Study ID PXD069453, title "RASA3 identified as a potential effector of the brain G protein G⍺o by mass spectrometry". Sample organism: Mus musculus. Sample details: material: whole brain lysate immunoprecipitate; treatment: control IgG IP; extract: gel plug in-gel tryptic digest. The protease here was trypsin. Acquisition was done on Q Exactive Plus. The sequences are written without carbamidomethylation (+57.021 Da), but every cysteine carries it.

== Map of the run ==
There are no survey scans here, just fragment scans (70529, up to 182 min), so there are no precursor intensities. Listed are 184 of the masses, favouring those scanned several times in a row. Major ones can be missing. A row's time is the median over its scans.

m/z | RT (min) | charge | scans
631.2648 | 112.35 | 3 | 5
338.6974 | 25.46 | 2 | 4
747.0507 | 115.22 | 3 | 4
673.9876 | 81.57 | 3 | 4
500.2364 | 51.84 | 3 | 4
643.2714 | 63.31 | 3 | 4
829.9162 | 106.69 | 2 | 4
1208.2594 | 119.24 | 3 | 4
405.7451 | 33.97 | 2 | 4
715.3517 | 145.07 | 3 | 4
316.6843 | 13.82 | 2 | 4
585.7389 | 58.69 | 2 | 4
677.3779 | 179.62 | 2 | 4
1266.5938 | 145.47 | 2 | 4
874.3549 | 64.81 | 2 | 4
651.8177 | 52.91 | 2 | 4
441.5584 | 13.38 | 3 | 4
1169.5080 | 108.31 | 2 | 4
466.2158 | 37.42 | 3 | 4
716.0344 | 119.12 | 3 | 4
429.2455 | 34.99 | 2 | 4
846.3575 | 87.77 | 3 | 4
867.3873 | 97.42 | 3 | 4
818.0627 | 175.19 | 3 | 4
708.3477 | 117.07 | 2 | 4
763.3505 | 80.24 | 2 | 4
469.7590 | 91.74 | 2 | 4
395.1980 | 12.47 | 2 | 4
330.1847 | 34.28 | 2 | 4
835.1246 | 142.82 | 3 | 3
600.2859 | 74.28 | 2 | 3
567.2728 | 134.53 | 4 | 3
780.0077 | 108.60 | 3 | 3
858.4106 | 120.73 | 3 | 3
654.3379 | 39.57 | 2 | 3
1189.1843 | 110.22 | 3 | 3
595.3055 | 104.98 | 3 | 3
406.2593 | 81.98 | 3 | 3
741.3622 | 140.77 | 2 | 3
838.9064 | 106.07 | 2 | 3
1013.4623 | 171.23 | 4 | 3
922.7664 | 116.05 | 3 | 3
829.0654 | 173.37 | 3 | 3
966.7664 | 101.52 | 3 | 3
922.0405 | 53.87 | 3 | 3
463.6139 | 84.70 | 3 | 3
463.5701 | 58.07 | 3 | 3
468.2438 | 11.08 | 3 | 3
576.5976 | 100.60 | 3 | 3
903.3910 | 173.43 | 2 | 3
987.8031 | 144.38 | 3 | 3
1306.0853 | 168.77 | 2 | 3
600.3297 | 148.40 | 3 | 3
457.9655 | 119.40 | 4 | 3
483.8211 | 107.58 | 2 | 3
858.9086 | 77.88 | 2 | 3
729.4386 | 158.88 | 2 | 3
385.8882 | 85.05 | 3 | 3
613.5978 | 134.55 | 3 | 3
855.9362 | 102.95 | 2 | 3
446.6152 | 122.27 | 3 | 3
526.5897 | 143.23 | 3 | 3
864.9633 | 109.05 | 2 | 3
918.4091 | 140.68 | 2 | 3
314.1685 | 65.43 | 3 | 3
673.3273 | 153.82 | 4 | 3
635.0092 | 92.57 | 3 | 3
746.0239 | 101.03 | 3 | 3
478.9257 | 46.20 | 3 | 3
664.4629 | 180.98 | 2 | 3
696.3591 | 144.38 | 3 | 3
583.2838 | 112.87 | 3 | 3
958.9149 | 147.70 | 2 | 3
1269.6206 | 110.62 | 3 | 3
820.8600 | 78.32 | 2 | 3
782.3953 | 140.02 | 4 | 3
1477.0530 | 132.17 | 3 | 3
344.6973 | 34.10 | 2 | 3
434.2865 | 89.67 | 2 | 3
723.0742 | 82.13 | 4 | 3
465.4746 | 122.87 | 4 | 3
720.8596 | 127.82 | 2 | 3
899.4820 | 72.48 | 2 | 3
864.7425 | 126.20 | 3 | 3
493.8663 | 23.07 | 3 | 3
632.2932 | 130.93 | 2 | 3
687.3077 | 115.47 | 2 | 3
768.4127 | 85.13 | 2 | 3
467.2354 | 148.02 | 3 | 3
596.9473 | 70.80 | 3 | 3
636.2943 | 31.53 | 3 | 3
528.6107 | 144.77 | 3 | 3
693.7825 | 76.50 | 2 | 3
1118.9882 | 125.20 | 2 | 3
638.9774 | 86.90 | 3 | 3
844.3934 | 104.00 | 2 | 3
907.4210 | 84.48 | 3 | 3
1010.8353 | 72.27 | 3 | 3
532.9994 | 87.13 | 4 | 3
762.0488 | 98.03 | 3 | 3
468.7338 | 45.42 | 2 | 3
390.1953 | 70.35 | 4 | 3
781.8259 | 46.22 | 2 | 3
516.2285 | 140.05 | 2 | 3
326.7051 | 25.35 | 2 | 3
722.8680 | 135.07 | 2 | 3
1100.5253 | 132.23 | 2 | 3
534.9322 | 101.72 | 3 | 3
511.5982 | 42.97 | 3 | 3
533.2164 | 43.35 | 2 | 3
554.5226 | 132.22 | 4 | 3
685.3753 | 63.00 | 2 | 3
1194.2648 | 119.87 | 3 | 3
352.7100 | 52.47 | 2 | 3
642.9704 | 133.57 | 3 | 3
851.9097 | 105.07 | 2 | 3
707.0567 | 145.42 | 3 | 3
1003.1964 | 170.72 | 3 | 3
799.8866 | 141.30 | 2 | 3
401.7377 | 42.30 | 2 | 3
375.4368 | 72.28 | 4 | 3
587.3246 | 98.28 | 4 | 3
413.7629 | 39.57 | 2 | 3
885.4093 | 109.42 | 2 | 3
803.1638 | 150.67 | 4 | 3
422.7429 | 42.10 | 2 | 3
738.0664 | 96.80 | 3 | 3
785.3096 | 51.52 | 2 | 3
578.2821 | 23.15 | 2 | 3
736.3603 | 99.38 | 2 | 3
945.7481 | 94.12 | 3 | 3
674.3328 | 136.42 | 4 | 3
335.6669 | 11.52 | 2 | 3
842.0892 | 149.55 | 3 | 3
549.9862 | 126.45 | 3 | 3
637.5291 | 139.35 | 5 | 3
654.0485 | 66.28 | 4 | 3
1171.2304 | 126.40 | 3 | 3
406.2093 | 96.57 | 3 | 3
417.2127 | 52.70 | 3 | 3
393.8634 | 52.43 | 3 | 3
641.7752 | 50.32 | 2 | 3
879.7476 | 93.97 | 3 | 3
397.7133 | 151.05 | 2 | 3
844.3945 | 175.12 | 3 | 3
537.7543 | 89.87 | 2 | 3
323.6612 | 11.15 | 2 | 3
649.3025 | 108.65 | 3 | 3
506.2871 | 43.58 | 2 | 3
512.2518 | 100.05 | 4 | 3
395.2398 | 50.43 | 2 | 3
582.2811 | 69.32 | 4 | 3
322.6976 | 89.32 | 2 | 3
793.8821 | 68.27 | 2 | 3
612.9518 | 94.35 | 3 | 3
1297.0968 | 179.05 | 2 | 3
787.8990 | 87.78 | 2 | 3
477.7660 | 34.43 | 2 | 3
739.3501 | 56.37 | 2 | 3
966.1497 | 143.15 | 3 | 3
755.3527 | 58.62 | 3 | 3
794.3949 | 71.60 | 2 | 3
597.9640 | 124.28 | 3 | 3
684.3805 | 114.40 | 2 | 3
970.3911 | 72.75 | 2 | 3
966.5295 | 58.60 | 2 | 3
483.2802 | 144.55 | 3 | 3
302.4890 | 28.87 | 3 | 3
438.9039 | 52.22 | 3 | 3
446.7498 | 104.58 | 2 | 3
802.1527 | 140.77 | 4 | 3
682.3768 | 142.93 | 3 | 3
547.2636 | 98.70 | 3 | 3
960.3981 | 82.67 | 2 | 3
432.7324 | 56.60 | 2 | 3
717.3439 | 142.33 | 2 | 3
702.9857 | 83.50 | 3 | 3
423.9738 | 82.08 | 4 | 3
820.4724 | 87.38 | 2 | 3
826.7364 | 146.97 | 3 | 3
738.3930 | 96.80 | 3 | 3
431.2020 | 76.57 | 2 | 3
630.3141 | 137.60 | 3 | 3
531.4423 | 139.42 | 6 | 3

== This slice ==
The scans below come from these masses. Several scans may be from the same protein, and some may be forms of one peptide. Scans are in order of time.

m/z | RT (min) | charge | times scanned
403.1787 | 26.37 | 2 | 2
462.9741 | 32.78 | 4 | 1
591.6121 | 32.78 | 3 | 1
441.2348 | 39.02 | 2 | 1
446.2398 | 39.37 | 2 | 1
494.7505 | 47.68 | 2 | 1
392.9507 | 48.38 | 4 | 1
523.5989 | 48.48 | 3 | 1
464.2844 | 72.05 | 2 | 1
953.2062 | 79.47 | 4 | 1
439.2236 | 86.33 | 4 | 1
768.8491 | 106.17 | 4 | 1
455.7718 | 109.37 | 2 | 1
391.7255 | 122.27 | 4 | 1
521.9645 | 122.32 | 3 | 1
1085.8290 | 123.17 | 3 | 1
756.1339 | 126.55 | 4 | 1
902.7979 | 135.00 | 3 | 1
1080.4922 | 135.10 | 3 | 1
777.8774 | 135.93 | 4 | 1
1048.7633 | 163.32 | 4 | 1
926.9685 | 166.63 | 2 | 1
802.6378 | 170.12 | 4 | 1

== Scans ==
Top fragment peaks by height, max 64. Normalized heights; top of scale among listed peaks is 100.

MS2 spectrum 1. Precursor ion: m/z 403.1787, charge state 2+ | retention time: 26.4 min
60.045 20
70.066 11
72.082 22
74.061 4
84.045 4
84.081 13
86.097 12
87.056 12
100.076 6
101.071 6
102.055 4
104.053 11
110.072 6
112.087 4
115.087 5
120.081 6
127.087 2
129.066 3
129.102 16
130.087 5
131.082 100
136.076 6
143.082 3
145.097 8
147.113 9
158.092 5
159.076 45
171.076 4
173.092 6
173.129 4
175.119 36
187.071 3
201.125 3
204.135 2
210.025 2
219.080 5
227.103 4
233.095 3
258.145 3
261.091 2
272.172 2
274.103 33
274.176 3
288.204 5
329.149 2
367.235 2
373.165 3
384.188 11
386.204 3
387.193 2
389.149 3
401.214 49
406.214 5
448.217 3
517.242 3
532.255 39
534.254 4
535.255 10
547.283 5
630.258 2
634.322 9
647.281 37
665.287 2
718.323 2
Peak identities: y1 175.119 | y3 401.214 | y4 532.255 | y5 647.281 | y6 718.323 | b2 159.076 | b3 274.103 | y1-NH3 158.092 | y3-NH3 384.188 | y5-NH3 630.258 | a1 60.045 | a2 131.082 | internal AD 187.071 | internal PE 227.103 | Imm-P 70.066 | Imm-E-H2O 84.045 | Imm-E 102.055 | Imm-M 104.053 | Imm-R-NH3 112.087
Peptide candidates:
  SADMPER	0.99

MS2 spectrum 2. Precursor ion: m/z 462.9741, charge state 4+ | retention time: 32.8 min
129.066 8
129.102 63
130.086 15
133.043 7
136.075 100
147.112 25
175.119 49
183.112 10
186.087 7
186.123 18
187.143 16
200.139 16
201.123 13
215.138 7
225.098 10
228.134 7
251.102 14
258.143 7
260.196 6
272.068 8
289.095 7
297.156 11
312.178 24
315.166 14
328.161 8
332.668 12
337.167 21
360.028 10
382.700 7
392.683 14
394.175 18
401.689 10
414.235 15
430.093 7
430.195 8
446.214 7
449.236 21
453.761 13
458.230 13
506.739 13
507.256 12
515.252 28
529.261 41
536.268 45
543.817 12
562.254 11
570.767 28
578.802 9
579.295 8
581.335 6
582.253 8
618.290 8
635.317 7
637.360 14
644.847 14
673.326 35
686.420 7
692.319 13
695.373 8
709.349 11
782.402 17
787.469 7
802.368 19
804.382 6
Peak identities: y1 175.119 | y2 312.178 | y3 449.236 | y4 536.268 | y5 673.326 | y5^2 337.167 | y6 802.368 | y6^2 401.689 | y7^2 458.230 | y8^2 515.252 | b2 186.123 | b3 315.166 | b4 414.235 | b5 529.261 | b6 692.319 | y5-H2O^2 328.161 | y6-H2O^2 392.683 | y8-NH3^2 506.739 | y9-NH3^2 570.767 | b3-H2O 297.156 | internal NL-CO 200.139 | internal HS 225.098 | internal NL 228.134 | internal KE 258.143 | Imm-Y 136.075
Peptide candidates:
  GKEVDYQNLEHSHHR	0.99

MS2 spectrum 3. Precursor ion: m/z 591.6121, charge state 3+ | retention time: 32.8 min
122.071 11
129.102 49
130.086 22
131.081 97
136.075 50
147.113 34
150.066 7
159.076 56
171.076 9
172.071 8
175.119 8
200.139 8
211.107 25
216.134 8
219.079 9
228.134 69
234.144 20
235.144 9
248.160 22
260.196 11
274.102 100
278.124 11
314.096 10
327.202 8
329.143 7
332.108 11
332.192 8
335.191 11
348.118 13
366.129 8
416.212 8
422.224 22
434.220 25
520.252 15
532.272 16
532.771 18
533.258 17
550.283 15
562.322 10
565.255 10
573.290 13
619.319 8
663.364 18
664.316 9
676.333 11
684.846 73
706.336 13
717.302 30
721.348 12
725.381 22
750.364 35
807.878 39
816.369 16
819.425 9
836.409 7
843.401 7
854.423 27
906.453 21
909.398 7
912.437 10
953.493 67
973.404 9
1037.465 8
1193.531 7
Peak identities: y1 147.113 | y2 234.144 | y3 335.191 | y4 422.224 | y5 550.283 | y6 663.364 | y12^2 684.846 | y13^2 750.364 | y14^2 807.878 | y15^2 843.401 | b2 159.076 | b3 274.102 | b9 973.404 | y1-H2O 129.102 | y1-NH3 130.086 | y2-H2O 216.134 | y5-H2O 532.272 | y5-NH3 533.258 | y12-NH3^2 676.333 | a2 131.081
Peptide candidates:
  SADMPEREGHLQSTSK	0.99

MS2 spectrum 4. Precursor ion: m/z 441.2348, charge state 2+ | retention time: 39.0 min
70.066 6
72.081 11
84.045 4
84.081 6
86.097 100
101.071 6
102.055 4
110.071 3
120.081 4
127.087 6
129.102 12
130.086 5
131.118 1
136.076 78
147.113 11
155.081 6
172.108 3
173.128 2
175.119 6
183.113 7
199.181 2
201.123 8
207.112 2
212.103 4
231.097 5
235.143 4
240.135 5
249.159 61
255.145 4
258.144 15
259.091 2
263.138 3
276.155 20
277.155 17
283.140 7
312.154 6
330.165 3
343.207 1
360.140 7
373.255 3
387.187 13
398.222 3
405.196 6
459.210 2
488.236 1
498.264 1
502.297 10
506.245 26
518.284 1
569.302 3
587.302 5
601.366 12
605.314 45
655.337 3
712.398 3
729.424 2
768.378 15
Peak identities: y1 147.113 | y2 276.155 | y3 405.196 | y4 506.245 | y5 605.314 | y6 768.378 | b2 277.155 | y1-H2O 129.102 | y1-NH3 130.086 | y2-H2O 258.144 | y3-H2O 387.187 | y4-H2O 488.236 | y5-H2O 587.302 | a2 249.159 | internal VT-CO 173.128 | internal VT-H2O 183.113 | internal VT 201.123 | internal TE 231.097 | internal YV-CO 235.143 | internal EE 259.091 | internal YV 263.138 | internal VTE-H2O 312.154 | internal VTE 330.165 | internal TEE 360.140 | internal VTEE 459.210 | Imm-V 72.081 | Imm-E-H2O 84.045 | Imm-K-NH3 84.081 | Imm-L/I 86.097 | Imm-E 102.055 | Imm-Y 136.076
Peptide candidates:
  LYVTEEK	0.99

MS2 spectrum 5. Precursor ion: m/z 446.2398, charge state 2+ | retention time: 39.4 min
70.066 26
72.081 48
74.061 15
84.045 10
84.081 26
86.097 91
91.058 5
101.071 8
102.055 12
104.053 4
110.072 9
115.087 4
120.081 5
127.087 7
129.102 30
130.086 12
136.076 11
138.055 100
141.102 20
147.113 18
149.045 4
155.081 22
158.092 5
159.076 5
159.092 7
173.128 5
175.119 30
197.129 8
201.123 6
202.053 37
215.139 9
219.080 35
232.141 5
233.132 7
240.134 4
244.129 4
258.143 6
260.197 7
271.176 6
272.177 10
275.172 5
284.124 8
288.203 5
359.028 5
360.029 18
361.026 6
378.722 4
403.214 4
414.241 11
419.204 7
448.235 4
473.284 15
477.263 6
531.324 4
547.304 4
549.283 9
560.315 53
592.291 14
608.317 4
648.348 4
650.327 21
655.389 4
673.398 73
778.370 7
Peak identities: y1 175.119 | y2 288.203 | y4 473.284 | y5 560.315 | y6 673.398 | b2 219.080 | y1-NH3 158.092 | y2-NH3 271.176 | y6-H2O 655.389 | b2-CH4SO 155.081 | parent-CH4SO^2 414.241 | internal LSG-H2O 240.134 | internal LSG 258.143 | Imm-Q-NH3 84.045 | Imm-L/I 86.097 | Imm-Q 101.071 | Imm-M 104.053
Peptide candidates:
  AM[+15.9949]LSGQLR	0.65
  AM[+15.9949]LSANIR	0.35
Another sequence also explains some of the peaks.

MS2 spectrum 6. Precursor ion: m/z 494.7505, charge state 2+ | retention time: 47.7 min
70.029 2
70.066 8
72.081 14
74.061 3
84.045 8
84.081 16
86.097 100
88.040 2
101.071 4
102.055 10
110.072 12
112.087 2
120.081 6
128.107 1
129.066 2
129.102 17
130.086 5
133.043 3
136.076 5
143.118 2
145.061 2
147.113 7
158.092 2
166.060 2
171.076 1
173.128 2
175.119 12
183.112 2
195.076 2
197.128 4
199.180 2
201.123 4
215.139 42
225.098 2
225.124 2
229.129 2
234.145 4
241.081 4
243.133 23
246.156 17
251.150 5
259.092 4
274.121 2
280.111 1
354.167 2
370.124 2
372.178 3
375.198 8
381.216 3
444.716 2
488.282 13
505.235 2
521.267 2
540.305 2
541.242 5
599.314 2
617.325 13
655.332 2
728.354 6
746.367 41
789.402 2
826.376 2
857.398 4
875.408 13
Peak identities: y1 175.119 | y2 246.156 | y3 375.198 | y4 488.282 | y5 617.325 | y6 746.367 | y7 875.408 | b2 243.133 | b3 372.178 | y1-NH3 158.092 | y2-NH3 229.129 | y5-H2O 599.314 | y6-H2O 728.354 | y7-H2O 857.398 | b2-H2O 225.124 | b3-H2O 354.167 | a2 215.139 | internal EE-H2O 241.081 | internal EE 259.092 | Imm-E-H2O 84.045 | Imm-L/I 86.097 | Imm-E 102.055 | Imm-R-NH3 112.087
Peptide candidates:
  LEEELEAR	0.99

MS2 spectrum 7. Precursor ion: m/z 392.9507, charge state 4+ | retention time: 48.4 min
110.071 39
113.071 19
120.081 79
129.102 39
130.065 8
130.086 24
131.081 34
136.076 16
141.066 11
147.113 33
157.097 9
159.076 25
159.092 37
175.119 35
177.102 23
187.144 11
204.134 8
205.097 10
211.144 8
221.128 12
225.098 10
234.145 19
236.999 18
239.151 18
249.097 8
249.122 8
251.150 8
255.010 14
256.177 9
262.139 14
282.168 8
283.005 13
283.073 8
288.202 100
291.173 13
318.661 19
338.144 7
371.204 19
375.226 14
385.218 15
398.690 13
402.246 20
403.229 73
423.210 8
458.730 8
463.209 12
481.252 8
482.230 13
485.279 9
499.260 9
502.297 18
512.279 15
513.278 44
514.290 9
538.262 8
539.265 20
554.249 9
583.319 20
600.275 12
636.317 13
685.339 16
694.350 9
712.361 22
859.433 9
Peak identities: y1 147.113 | y2 234.145 | y3 371.204 | y4 499.260 | y5 685.339 | b2 256.177 | b3 385.218 | b4 513.278 | y1-H2O 129.102 | y1-NH3 130.086 | y3-H2O^2 177.102 | y4-H2O 481.252 | y4-NH3 482.230 | y6-H2O^2 398.690 | y7-H2O^2 463.209 | b2-NH3 239.151 | b2-NH3^2 120.081 | a4 485.279 | Imm-H 110.071 | Imm-W 159.092
Peptide candidates:
  VREQLEEWQHSK	0.99

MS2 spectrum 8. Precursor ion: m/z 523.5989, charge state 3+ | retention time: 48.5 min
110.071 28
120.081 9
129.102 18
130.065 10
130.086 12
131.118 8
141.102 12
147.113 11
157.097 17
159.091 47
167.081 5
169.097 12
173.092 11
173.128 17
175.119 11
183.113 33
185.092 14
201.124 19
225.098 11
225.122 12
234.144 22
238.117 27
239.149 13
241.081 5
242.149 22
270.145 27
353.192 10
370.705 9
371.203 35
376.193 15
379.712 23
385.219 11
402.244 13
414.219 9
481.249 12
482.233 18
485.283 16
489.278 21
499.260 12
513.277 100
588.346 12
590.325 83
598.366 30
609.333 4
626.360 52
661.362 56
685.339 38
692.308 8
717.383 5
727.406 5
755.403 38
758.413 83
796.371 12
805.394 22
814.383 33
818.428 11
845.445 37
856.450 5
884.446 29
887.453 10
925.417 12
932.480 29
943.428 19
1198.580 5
Same neutral mass as scan 7, in a different charge state and at about the same time. Recurring here: that scan's b3, b4, y1, y2, y3, y4 and y5.
Peak identities: y1 147.113 | y2 234.144 | y3 371.203 | y4 499.260 | y5 685.339 | y6 814.383 | y7 943.428 | b3 385.219 | b4 513.277 | b5 626.360 | b6 755.403 | b7 884.446 | b9 1198.580 | y1-H2O 129.102 | y1-NH3 130.086 | y3-H2O 353.192 | y4-H2O 481.249 | y4-NH3 482.233 | y6-H2O 796.371 | y7-H2O 925.417 | b2-NH3 239.149 | b2-NH3^2 120.081 | b5-NH3 609.333 | a4 485.283 | a5 598.366 | a6 727.406 | a7 856.450 | internal HS 225.098 | internal QL 242.149 | Imm-H 110.071 | Imm-W 159.091
Peptide candidates:
  VREQLEEWQHSK	0.99

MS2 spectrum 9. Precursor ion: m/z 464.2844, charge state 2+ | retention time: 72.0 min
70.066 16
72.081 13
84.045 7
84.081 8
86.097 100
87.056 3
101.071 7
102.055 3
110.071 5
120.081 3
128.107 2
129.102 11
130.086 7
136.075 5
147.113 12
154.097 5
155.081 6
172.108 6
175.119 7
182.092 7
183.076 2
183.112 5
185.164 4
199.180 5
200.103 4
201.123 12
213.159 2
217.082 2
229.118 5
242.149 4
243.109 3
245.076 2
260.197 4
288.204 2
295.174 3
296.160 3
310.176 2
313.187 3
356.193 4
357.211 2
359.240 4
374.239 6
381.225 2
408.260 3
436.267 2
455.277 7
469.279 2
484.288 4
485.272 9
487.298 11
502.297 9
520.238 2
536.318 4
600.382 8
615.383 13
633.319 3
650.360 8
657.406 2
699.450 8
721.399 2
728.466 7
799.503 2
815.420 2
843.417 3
Peak identities: y1 147.113 | y2 260.197 | y3 374.239 | y4 502.297 | y5 615.383 | y6 728.466 | y7 799.503 | b2 200.103 | b3 313.187 | y1-H2O 129.102 | y1-NH3 130.086 | y3-NH3 357.211 | y4-H2O 484.288 | y4-NH3 485.272 | b2-H2O 182.092 | b2-NH3 183.076 | b3-H2O 295.174 | b3-NH3 296.160 | b4-H2O 408.260 | b5-H2O 536.318 | b6-H2O 650.360 | a1 101.071 | a2 172.108 | parent-H2O^2 455.277 | internal LQ 242.149 | internal QN 243.109 | internal LQN 356.193 | internal LLQN 469.279 | Imm-Q-NH3 84.045 | Imm-K-NH3 84.081 | Imm-L/I 86.097 | Imm-N 87.056
Peptide candidates:
  QALLQNLK	0.99

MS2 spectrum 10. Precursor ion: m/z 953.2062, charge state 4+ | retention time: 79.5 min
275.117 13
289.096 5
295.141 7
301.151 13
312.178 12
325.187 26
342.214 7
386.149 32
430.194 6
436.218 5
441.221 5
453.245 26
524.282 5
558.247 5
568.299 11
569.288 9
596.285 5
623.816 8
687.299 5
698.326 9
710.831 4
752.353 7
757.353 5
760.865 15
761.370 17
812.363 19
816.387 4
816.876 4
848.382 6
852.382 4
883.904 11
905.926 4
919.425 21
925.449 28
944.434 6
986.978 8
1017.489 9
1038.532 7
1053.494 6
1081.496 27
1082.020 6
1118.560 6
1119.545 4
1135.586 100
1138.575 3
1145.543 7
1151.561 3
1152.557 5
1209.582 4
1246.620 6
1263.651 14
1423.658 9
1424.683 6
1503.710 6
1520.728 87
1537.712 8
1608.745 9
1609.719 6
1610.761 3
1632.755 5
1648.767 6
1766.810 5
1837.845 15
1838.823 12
Peak identities: y2 312.178 | y3 441.221 | y4 569.288 | y5 698.326 | y6 812.363 | y7 925.449 | y8 1038.532 | y9 1135.586 | y9^2 568.299 | y10 1263.651 | y11 1423.658 | y12 1520.728 | y12^2 760.865 | y13 1648.767 | y16^2 986.978 | b3 301.151 | b4 430.194 | b5 558.247 | b6 687.299 | b8 944.434 | b9 1081.496 | b12^2 710.831 | b15^2 848.382 | b16 1766.810 | b16^2 883.904 | b17 1837.845 | b17^2 919.425 | b19^2 1017.489 | b21^2 1145.543 | y9-NH3 1118.560 | y10-NH3 1246.620 | y10-NH3^2 623.816 | y12-NH3 1503.710 | y12-NH3^2 752.353 | y13-NH3^2 816.387 | y25-H2O^2 1424.683 | a9 1053.494 | internal CQ 289.096 | internal PVQ 325.187 | internal QPC 386.149 | internal PVQQ 453.245 | internal PCQPI 596.285 | y12^2 isotope 761.370
Peptide candidates:
  TQAEQEKEHPIESGMAAPVQQPCQPILNEQEHR	0.99

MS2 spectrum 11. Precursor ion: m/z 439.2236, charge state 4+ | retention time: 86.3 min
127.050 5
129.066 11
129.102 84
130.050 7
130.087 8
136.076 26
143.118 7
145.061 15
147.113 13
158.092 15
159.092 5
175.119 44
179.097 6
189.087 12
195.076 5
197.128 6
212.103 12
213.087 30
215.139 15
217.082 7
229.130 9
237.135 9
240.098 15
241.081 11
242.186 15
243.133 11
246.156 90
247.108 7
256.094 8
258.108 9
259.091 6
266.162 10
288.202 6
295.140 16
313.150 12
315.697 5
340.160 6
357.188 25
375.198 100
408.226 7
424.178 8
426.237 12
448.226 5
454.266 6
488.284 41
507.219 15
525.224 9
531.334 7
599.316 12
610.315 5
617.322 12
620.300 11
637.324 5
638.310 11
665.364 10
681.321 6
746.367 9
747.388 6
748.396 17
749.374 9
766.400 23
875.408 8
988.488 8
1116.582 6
Against scan 6, this peptide measures about 765.38 Da heavier. Shared peaks include that scan's y1, y2, y3, y4, y5, y6 and y7.
Peak identities: y1 175.119 | y2 246.156 | y3 375.198 | y4 488.284 | y5 617.322 | y6 746.367 | y7 875.408 | y8 988.488 | y9 1116.582 | b2 145.061 | y1-NH3 158.092 | y2-NH3 229.130 | y3-H2O 357.188 | y3-H2O^2 179.097 | y5-H2O 599.316 | b2-H2O 127.050 | b3-H2O 256.094 | internal SE-CO 189.087 | internal LE-CO 215.139 | internal SE 217.082 | internal VH 237.135 | internal EQ-H2O 240.098 | internal EE-H2O 241.081 | internal KL 242.186 | internal LE 243.133 | internal EQ 258.108 | internal EE 259.091 | internal HK 266.162
Peptide candidates:
  GSEQVHKLEEELEAR	0.99

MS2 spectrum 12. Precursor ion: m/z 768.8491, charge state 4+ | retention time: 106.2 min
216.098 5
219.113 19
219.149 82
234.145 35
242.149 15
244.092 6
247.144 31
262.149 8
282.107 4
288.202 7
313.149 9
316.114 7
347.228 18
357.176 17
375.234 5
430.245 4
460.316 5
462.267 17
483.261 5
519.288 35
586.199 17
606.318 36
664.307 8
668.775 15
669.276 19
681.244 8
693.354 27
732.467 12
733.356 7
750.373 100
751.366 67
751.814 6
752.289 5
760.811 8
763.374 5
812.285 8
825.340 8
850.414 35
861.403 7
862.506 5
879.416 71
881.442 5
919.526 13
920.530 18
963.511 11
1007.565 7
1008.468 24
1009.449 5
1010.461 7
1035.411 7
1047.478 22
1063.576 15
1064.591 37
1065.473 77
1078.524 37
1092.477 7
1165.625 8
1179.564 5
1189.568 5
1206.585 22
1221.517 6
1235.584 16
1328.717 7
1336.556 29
Peak identities: y2 262.149 | y3 375.234 | y4 462.267 | y5 519.288 | y6 606.318 | y7 693.354 | y8 750.373 | y9 879.416 | y10 1008.468 | y11 1065.473 | y13 1235.584 | b2 247.144 | y8-NH3 733.356 | y9-H2O 861.403 | y11-H2O 1047.478 | a2 219.149 | internal SQ 216.098 | internal AGL 242.149 | internal SQP 313.149 | internal GEE 316.114 | internal GLGE 357.176 | internal PEDED 586.199
Peptide candidates:
  VFPGFPHSQPEDEDPSAGLGEEGSSGSLSR	0.90

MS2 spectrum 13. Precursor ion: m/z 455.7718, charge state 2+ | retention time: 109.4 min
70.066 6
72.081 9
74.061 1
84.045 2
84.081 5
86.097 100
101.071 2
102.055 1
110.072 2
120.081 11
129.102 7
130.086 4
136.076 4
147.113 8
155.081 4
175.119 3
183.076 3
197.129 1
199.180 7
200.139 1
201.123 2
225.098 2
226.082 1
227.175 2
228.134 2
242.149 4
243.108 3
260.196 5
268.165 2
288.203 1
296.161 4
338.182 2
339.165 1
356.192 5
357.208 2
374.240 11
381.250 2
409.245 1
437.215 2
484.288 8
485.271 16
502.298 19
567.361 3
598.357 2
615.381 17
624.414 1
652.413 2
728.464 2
Relative to scan 9, this peptide measures about 17.03 Da lighter. The peaks in common include that scan's y1, y2, y3, y4, y5 and y6. Shifted by that mass: that scan's b2 to 183.076, b3 to 296.161.
Peak identities: y1 147.113 | y2 260.196 | y3 374.240 | y4 502.298 | y5 615.381 | y6 728.464 | b2 183.076 | b3 296.161 | b4 409.245 | y1-H2O 129.102 | y1-NH3 130.086 | y4-H2O 484.288 | y4-NH3 485.271 | y5-NH3 598.357 | a1 84.045 | a2 155.081 | a3 268.165 | a4 381.250 | internal LL-CO 199.180 | internal NL-CO 200.139 | internal LL 227.175 | internal NL 228.134 | internal LQ 242.149 | internal QN 243.108 | internal LQN 356.192 | Imm-K-NH3 84.081 | Imm-L/I 86.097 | Imm-Q 101.071
Peptide candidates:
  [-17.0265]-QALLQNLK	0.99

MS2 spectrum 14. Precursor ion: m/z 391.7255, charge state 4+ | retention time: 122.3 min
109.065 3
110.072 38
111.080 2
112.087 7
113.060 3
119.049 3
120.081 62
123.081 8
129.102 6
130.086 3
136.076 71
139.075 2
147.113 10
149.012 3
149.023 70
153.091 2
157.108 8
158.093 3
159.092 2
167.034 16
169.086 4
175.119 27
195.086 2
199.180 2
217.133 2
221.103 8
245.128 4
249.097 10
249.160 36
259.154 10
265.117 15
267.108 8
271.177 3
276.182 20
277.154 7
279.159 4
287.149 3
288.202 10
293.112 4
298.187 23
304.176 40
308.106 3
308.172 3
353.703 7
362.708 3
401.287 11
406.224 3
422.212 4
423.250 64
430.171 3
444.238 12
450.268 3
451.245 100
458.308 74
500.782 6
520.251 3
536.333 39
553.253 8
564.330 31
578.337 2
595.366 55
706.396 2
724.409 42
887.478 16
Peak identities: y1 175.119 | y2 288.202 | y3 401.287 | y4 458.308 | y5 595.366 | y5^2 298.187 | y6 724.409 | y6^2 362.708 | y7 887.478 | y7^2 444.238 | y8^2 500.782 | b2 304.176 | b3 451.245 | b4 564.330 | y1-H2O 157.108 | y1-NH3 158.093 | y2-NH3 271.177 | y5-NH3 578.337 | y6-H2O 706.396 | y6-H2O^2 353.703 | b2-NH3 287.149 | a2 276.182 | a3 423.250 | a4 536.333 | internal HG 195.086 | internal EH-H2O 249.097 | internal LY-CO 249.160 | internal YE-CO 265.117 | internal EH 267.108 | internal LY 277.154 | internal YE 293.112 | internal HGL 308.172 | internal YEH 430.171 | Imm-H 110.072 | Imm-R-NH3 112.087 | Imm-F 120.081 | Imm-Y 136.076
Peptide candidates:
  RFFILYEHGLLR	0.99

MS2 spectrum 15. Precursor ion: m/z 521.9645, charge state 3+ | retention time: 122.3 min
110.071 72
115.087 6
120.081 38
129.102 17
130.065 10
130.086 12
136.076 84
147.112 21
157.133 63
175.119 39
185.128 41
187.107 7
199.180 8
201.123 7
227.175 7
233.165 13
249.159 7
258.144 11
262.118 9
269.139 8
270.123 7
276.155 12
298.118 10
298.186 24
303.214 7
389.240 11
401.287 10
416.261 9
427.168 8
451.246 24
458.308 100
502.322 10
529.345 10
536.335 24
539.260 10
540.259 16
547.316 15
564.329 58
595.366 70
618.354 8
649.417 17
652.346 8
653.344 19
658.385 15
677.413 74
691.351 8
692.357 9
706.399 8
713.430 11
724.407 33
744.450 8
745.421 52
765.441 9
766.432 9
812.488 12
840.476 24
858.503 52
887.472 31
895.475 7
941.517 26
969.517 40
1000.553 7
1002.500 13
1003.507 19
The same neutral mass as scan 14, at another charge and at about the same time. The peaks in common include that scan's b4, y1, y3, y4, y5, y5^2, y6 and y7.
Peak identities: y1 175.119 | y3 401.287 | y4 458.308 | y5 595.366 | y5^2 298.186 | y6 724.407 | y7 887.472 | y8 1000.553 | b3 451.246 | b4 564.329 | b5 677.413 | b6 840.476 | b7 969.517 | y6-H2O 706.399 | a4 536.335 | a5 649.417 | a7 941.517 | internal IL-CO 199.180 | internal IL 227.175 | Imm-H 110.071 | Imm-F 120.081 | Imm-Y 136.076
Peptide candidates:
  RFFILYEHGLLR	0.99

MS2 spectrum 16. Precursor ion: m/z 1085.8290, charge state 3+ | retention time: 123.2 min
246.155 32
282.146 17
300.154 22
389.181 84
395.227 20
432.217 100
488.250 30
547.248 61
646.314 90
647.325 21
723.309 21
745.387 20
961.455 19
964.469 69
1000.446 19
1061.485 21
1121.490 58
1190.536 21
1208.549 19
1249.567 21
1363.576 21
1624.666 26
Peak identities: y2 246.155 | y4 432.217 | y5 547.248 | y6 646.314 | y7 745.387 | y9 961.455 | y10 1121.490 | y11 1249.567 | y12 1363.576 | y14 1624.666 | b6 723.309 | internal ALD 300.154
Peptide candidates:
  YALDEMPTTLPQGTINM[+15.9949]NQCTDVVDGEAR	0.85

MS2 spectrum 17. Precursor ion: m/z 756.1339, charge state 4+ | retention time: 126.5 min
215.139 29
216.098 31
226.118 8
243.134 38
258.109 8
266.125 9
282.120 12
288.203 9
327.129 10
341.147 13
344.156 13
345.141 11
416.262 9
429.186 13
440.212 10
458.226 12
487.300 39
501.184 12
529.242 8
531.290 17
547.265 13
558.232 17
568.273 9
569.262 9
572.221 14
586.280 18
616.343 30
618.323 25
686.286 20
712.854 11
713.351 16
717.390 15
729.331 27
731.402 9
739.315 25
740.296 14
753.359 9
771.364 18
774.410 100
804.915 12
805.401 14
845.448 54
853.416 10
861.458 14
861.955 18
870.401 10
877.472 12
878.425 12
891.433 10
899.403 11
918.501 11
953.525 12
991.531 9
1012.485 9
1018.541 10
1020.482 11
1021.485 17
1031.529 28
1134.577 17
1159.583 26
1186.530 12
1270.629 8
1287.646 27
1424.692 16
Peak identities: y2 288.203 | y3 416.262 | y4 487.300 | y5 616.343 | y6 717.390 | y7 774.410 | y8 845.448 | y9 1031.529 | y10 1159.583 | y11 1287.646 | y12 1424.692 | y12^2 712.854 | y14^2 804.915 | y15^2 861.458 | y17^2 953.525 | b2 243.134 | b4 458.226 | b5 586.280 | b7 771.364 | b11 1186.530 | y11-NH3 1270.629 | b4-H2O 440.212 | b5-H2O 568.273 | b5-NH3 569.262 | b7-H2O 753.359 | a2 215.139 | internal SQ 216.098 | internal QE 258.109 | internal HQ 266.125 | internal ESQ-H2O 327.129 | internal SQQ 344.156 | internal ESQ 345.141 | y12^2 isotope 713.351 | y15^2 isotope 861.955
Peptide candidates:
  LESQQGQSQEALLALHQQWAGTEAQLR at M+1	0.98

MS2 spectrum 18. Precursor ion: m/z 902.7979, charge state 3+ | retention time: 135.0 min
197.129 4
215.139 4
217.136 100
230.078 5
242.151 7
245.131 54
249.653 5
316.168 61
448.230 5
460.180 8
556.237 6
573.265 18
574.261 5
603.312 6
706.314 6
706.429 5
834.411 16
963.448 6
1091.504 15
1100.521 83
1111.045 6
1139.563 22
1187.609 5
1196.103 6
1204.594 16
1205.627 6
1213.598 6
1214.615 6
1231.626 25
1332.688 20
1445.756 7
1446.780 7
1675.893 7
Peak identities: y3 448.230 | y5 706.314 | y6 834.411 | y7 963.448 | y8 1091.504 | y9 1204.594 | y10 1332.688 | y11 1445.756 | y18^2 1111.045 | y19^2 1139.563 | y20^2 1196.103 | y21^2 1231.626 | b2 245.131 | b3 316.168 | a2 217.136 | internal LQ 242.151
Peptide candidates:
  MIALGSSLEETEIKLQEKEECLR	0.99

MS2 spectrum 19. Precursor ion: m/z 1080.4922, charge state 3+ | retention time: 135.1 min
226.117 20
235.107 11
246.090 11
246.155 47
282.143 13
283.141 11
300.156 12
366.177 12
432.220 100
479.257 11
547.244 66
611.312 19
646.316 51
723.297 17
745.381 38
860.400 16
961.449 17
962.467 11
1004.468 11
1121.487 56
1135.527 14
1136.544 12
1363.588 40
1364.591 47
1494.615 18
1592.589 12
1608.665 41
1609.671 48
Relative to scan 16, the neutral mass is about 16.01 Da lighter. The peaks in common include that scan's y2, y4, y5, y6, y7, y9, y10 and y12. Moved by the same mass: that scan's y14 to 1608.665.
Peak identities: y2 246.155 | y4 432.220 | y5 547.244 | y6 646.316 | y7 745.381 | y8 860.400 | y9 961.449 | y10 1121.487 | y12 1363.588 | y13 1494.615 | y14 1608.665 | b2 235.107 | b6 723.297 | b10 1135.527 | internal PQ 226.117 | internal NM 246.090 | internal ALD 300.156 | internal PQGTIN 611.312 | y12 isotope 1364.591 | y14 isotope 1609.671
Peptide candidates:
  YALDEMPTTLPQGTINMNQCTDVVDGEAR	0.99

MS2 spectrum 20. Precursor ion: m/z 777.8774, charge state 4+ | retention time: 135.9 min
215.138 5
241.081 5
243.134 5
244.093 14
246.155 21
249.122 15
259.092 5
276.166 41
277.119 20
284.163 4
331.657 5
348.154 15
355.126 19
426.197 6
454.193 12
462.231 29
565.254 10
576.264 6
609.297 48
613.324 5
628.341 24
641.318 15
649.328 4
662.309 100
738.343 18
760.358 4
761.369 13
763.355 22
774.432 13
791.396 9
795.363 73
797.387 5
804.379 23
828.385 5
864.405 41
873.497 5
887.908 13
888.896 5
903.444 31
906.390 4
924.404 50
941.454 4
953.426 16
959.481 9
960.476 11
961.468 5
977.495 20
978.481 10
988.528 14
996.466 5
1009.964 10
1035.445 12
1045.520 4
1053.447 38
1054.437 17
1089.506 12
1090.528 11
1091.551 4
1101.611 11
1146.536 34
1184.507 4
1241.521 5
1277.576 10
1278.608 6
Peak identities: y2 276.166 | y5 565.254 | y6 662.309 | y6^2 331.657 | y7 763.355 | y8 864.405 | y9 977.495 | b2 277.119 | b3 348.154 | b5 576.264 | b15^2 887.908 | b16^2 953.426 | b17^2 1009.964 | y9-H2O 959.481 | a2 249.122
Peptide candidates:
  FEALDIEKAEHM[+15.9949]ETNMLILTTPSSDTR	0.80
  FEALDIEKAEHMETNM[+15.9949]LILTTPSSDTR	0.10
Localization is not certain.
Further peaks fit a co-eluting peptide: AFVHWYVGEGMEEGEFSEAR [z=3] - y2 246.155 | y4 462.231 | y5 609.297 | b5 641.318 | y6 738.343 | y7 795.363 | b6 804.379 | b7 903.444 | y8 924.404 | b8 960.476 | y9 1053.447 | b9 1089.506 | b10 1146.536 | b11 1277.576

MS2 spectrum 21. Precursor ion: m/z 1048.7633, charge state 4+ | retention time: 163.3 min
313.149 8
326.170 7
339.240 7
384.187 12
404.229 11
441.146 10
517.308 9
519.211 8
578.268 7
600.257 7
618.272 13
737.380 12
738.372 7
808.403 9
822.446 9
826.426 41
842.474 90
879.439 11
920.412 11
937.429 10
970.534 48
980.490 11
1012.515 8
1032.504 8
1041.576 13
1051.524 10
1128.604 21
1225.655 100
Peak identities: y3 404.229 | y4 517.308 | y7 842.474 | y9 970.534 | y10 1041.576 | y11 1128.604 | y12 1225.655 | y23^3 808.403 | b5 519.211 | b6 618.272 | b9 937.429 | b6-H2O 600.257 | b10-H2O 1032.504 | internal PSAG 313.149 | internal PVE 326.170 | internal PLK 339.240 | internal PSAGA 384.187
Peptide candidates:
  NTTSDVYGVLCELTQSGEWPLKEESAAPSAGAPVEIWAK at M+1	0.90

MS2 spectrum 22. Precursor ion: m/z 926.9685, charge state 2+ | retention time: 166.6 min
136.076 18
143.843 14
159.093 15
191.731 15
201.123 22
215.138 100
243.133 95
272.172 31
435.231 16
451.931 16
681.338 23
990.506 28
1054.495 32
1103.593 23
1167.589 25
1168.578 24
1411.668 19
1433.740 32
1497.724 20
Peak identities: y2 272.172 | y3 435.231 | y5 681.338 | y8 1054.495 | y9 1167.589 | y12 1497.724 | b2 243.133 | y8-CH4SO 990.506 | y9-CH4SO 1103.593 | a2 215.138 | internal IS 201.123 | Imm-Y 136.076 | Imm-W 159.093
Peptide candidates:
  EIISGWLEMLM[+15.9949]VYPR	0.90
  EIISGWLEM[+15.9949]LMVYPR	0.05
Localization is not certain.

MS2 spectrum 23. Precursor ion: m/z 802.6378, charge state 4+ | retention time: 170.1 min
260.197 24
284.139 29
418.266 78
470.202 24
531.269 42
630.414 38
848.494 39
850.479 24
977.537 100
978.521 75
Peak identities: y2 260.197 | y4 418.266 | y6 630.414 | y8 848.494 | y9 977.537 | internal PW 284.139 | internal PWAD 470.202
Peptide candidates:
  SLPWADQEEGQDACAASLANIESMLVSAIK at M+3	0.60

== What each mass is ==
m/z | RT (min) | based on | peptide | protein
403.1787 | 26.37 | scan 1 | SADMPER | Mprip
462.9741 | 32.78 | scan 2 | GKEVDYQNLEHSHHR | Mprip
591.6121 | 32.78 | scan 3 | SADMPEREGHLQSTSK | Mprip
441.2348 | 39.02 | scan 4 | LYVTEEK | Mprip
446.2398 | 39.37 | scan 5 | AM[+15.9949]LSGQLR (uncertain) | Mprip, if the peptide is right
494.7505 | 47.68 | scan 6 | LEEELEAR | Mprip
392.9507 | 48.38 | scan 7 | VREQLEEWQHSK | Mprip
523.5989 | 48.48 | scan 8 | VREQLEEWQHSK | Mprip
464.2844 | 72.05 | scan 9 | QALLQNLK | Mprip
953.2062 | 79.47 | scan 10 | TQAEQEKEHPIESGMAAPVQQPCQPILNEQEHR | Mprip
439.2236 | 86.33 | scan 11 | GSEQVHKLEEELEAR | Mprip
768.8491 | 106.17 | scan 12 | VFPGFPHSQPEDEDPSAGLGEEGSSGSLSR | Mprip
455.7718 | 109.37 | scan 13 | [-17.0265]-QALLQNLK | Mprip
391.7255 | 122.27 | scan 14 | RFFILYEHGLLR | Mprip
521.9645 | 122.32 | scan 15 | RFFILYEHGLLR | Mprip
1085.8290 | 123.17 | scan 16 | YALDEMPTTLPQGTINM[+15.9949]NQCTDVVDGEAR | Mprip
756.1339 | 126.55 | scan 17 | LESQQGQSQEALLALHQQWAGTEAQLR at M+1 | Mprip
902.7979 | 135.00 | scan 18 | MIALGSSLEETEIKLQEKEECLR | Mprip
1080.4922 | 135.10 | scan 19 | YALDEMPTTLPQGTINMNQCTDVVDGEAR | Mprip
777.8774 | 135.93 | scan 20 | FEALDIEKAEHM[+15.9949]ETNMLILTTPSSDTR (site uncertain) | Mprip
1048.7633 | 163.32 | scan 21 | NTTSDVYGVLCELTQSGEWPLKEESAAPSAGAPVEIWAK at M+1 | Mprip
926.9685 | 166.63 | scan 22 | EIISGWLEMLM[+15.9949]VYPR (site uncertain) | Mprip
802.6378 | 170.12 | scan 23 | SLPWADQEEGQDACAASLANIESMLVSAIK at M+3 (uncertain) | Mprip, if the peptide is right

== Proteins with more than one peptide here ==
- Scans 1, 2, 3, 4, 6, 7, 8, 9, 10, 11, 12, 13, 14, 15, 16, 17, 18, 19, 20, 21 and 22: 17 peptides of Myosin phosphatase Rho-interacting protein (Mprip, Q5SWZ5). These scans cover residues 72-112, 136-150, 307-333, 779-790, 879-886, 920-934, 982-996, 1040-1062, 1097-1126, 1135-1150, 1230-1236, 1244-1270, 1370-1402 and 1425-1463 of its 2269 residues. Scans 5 and 23 may belong here too.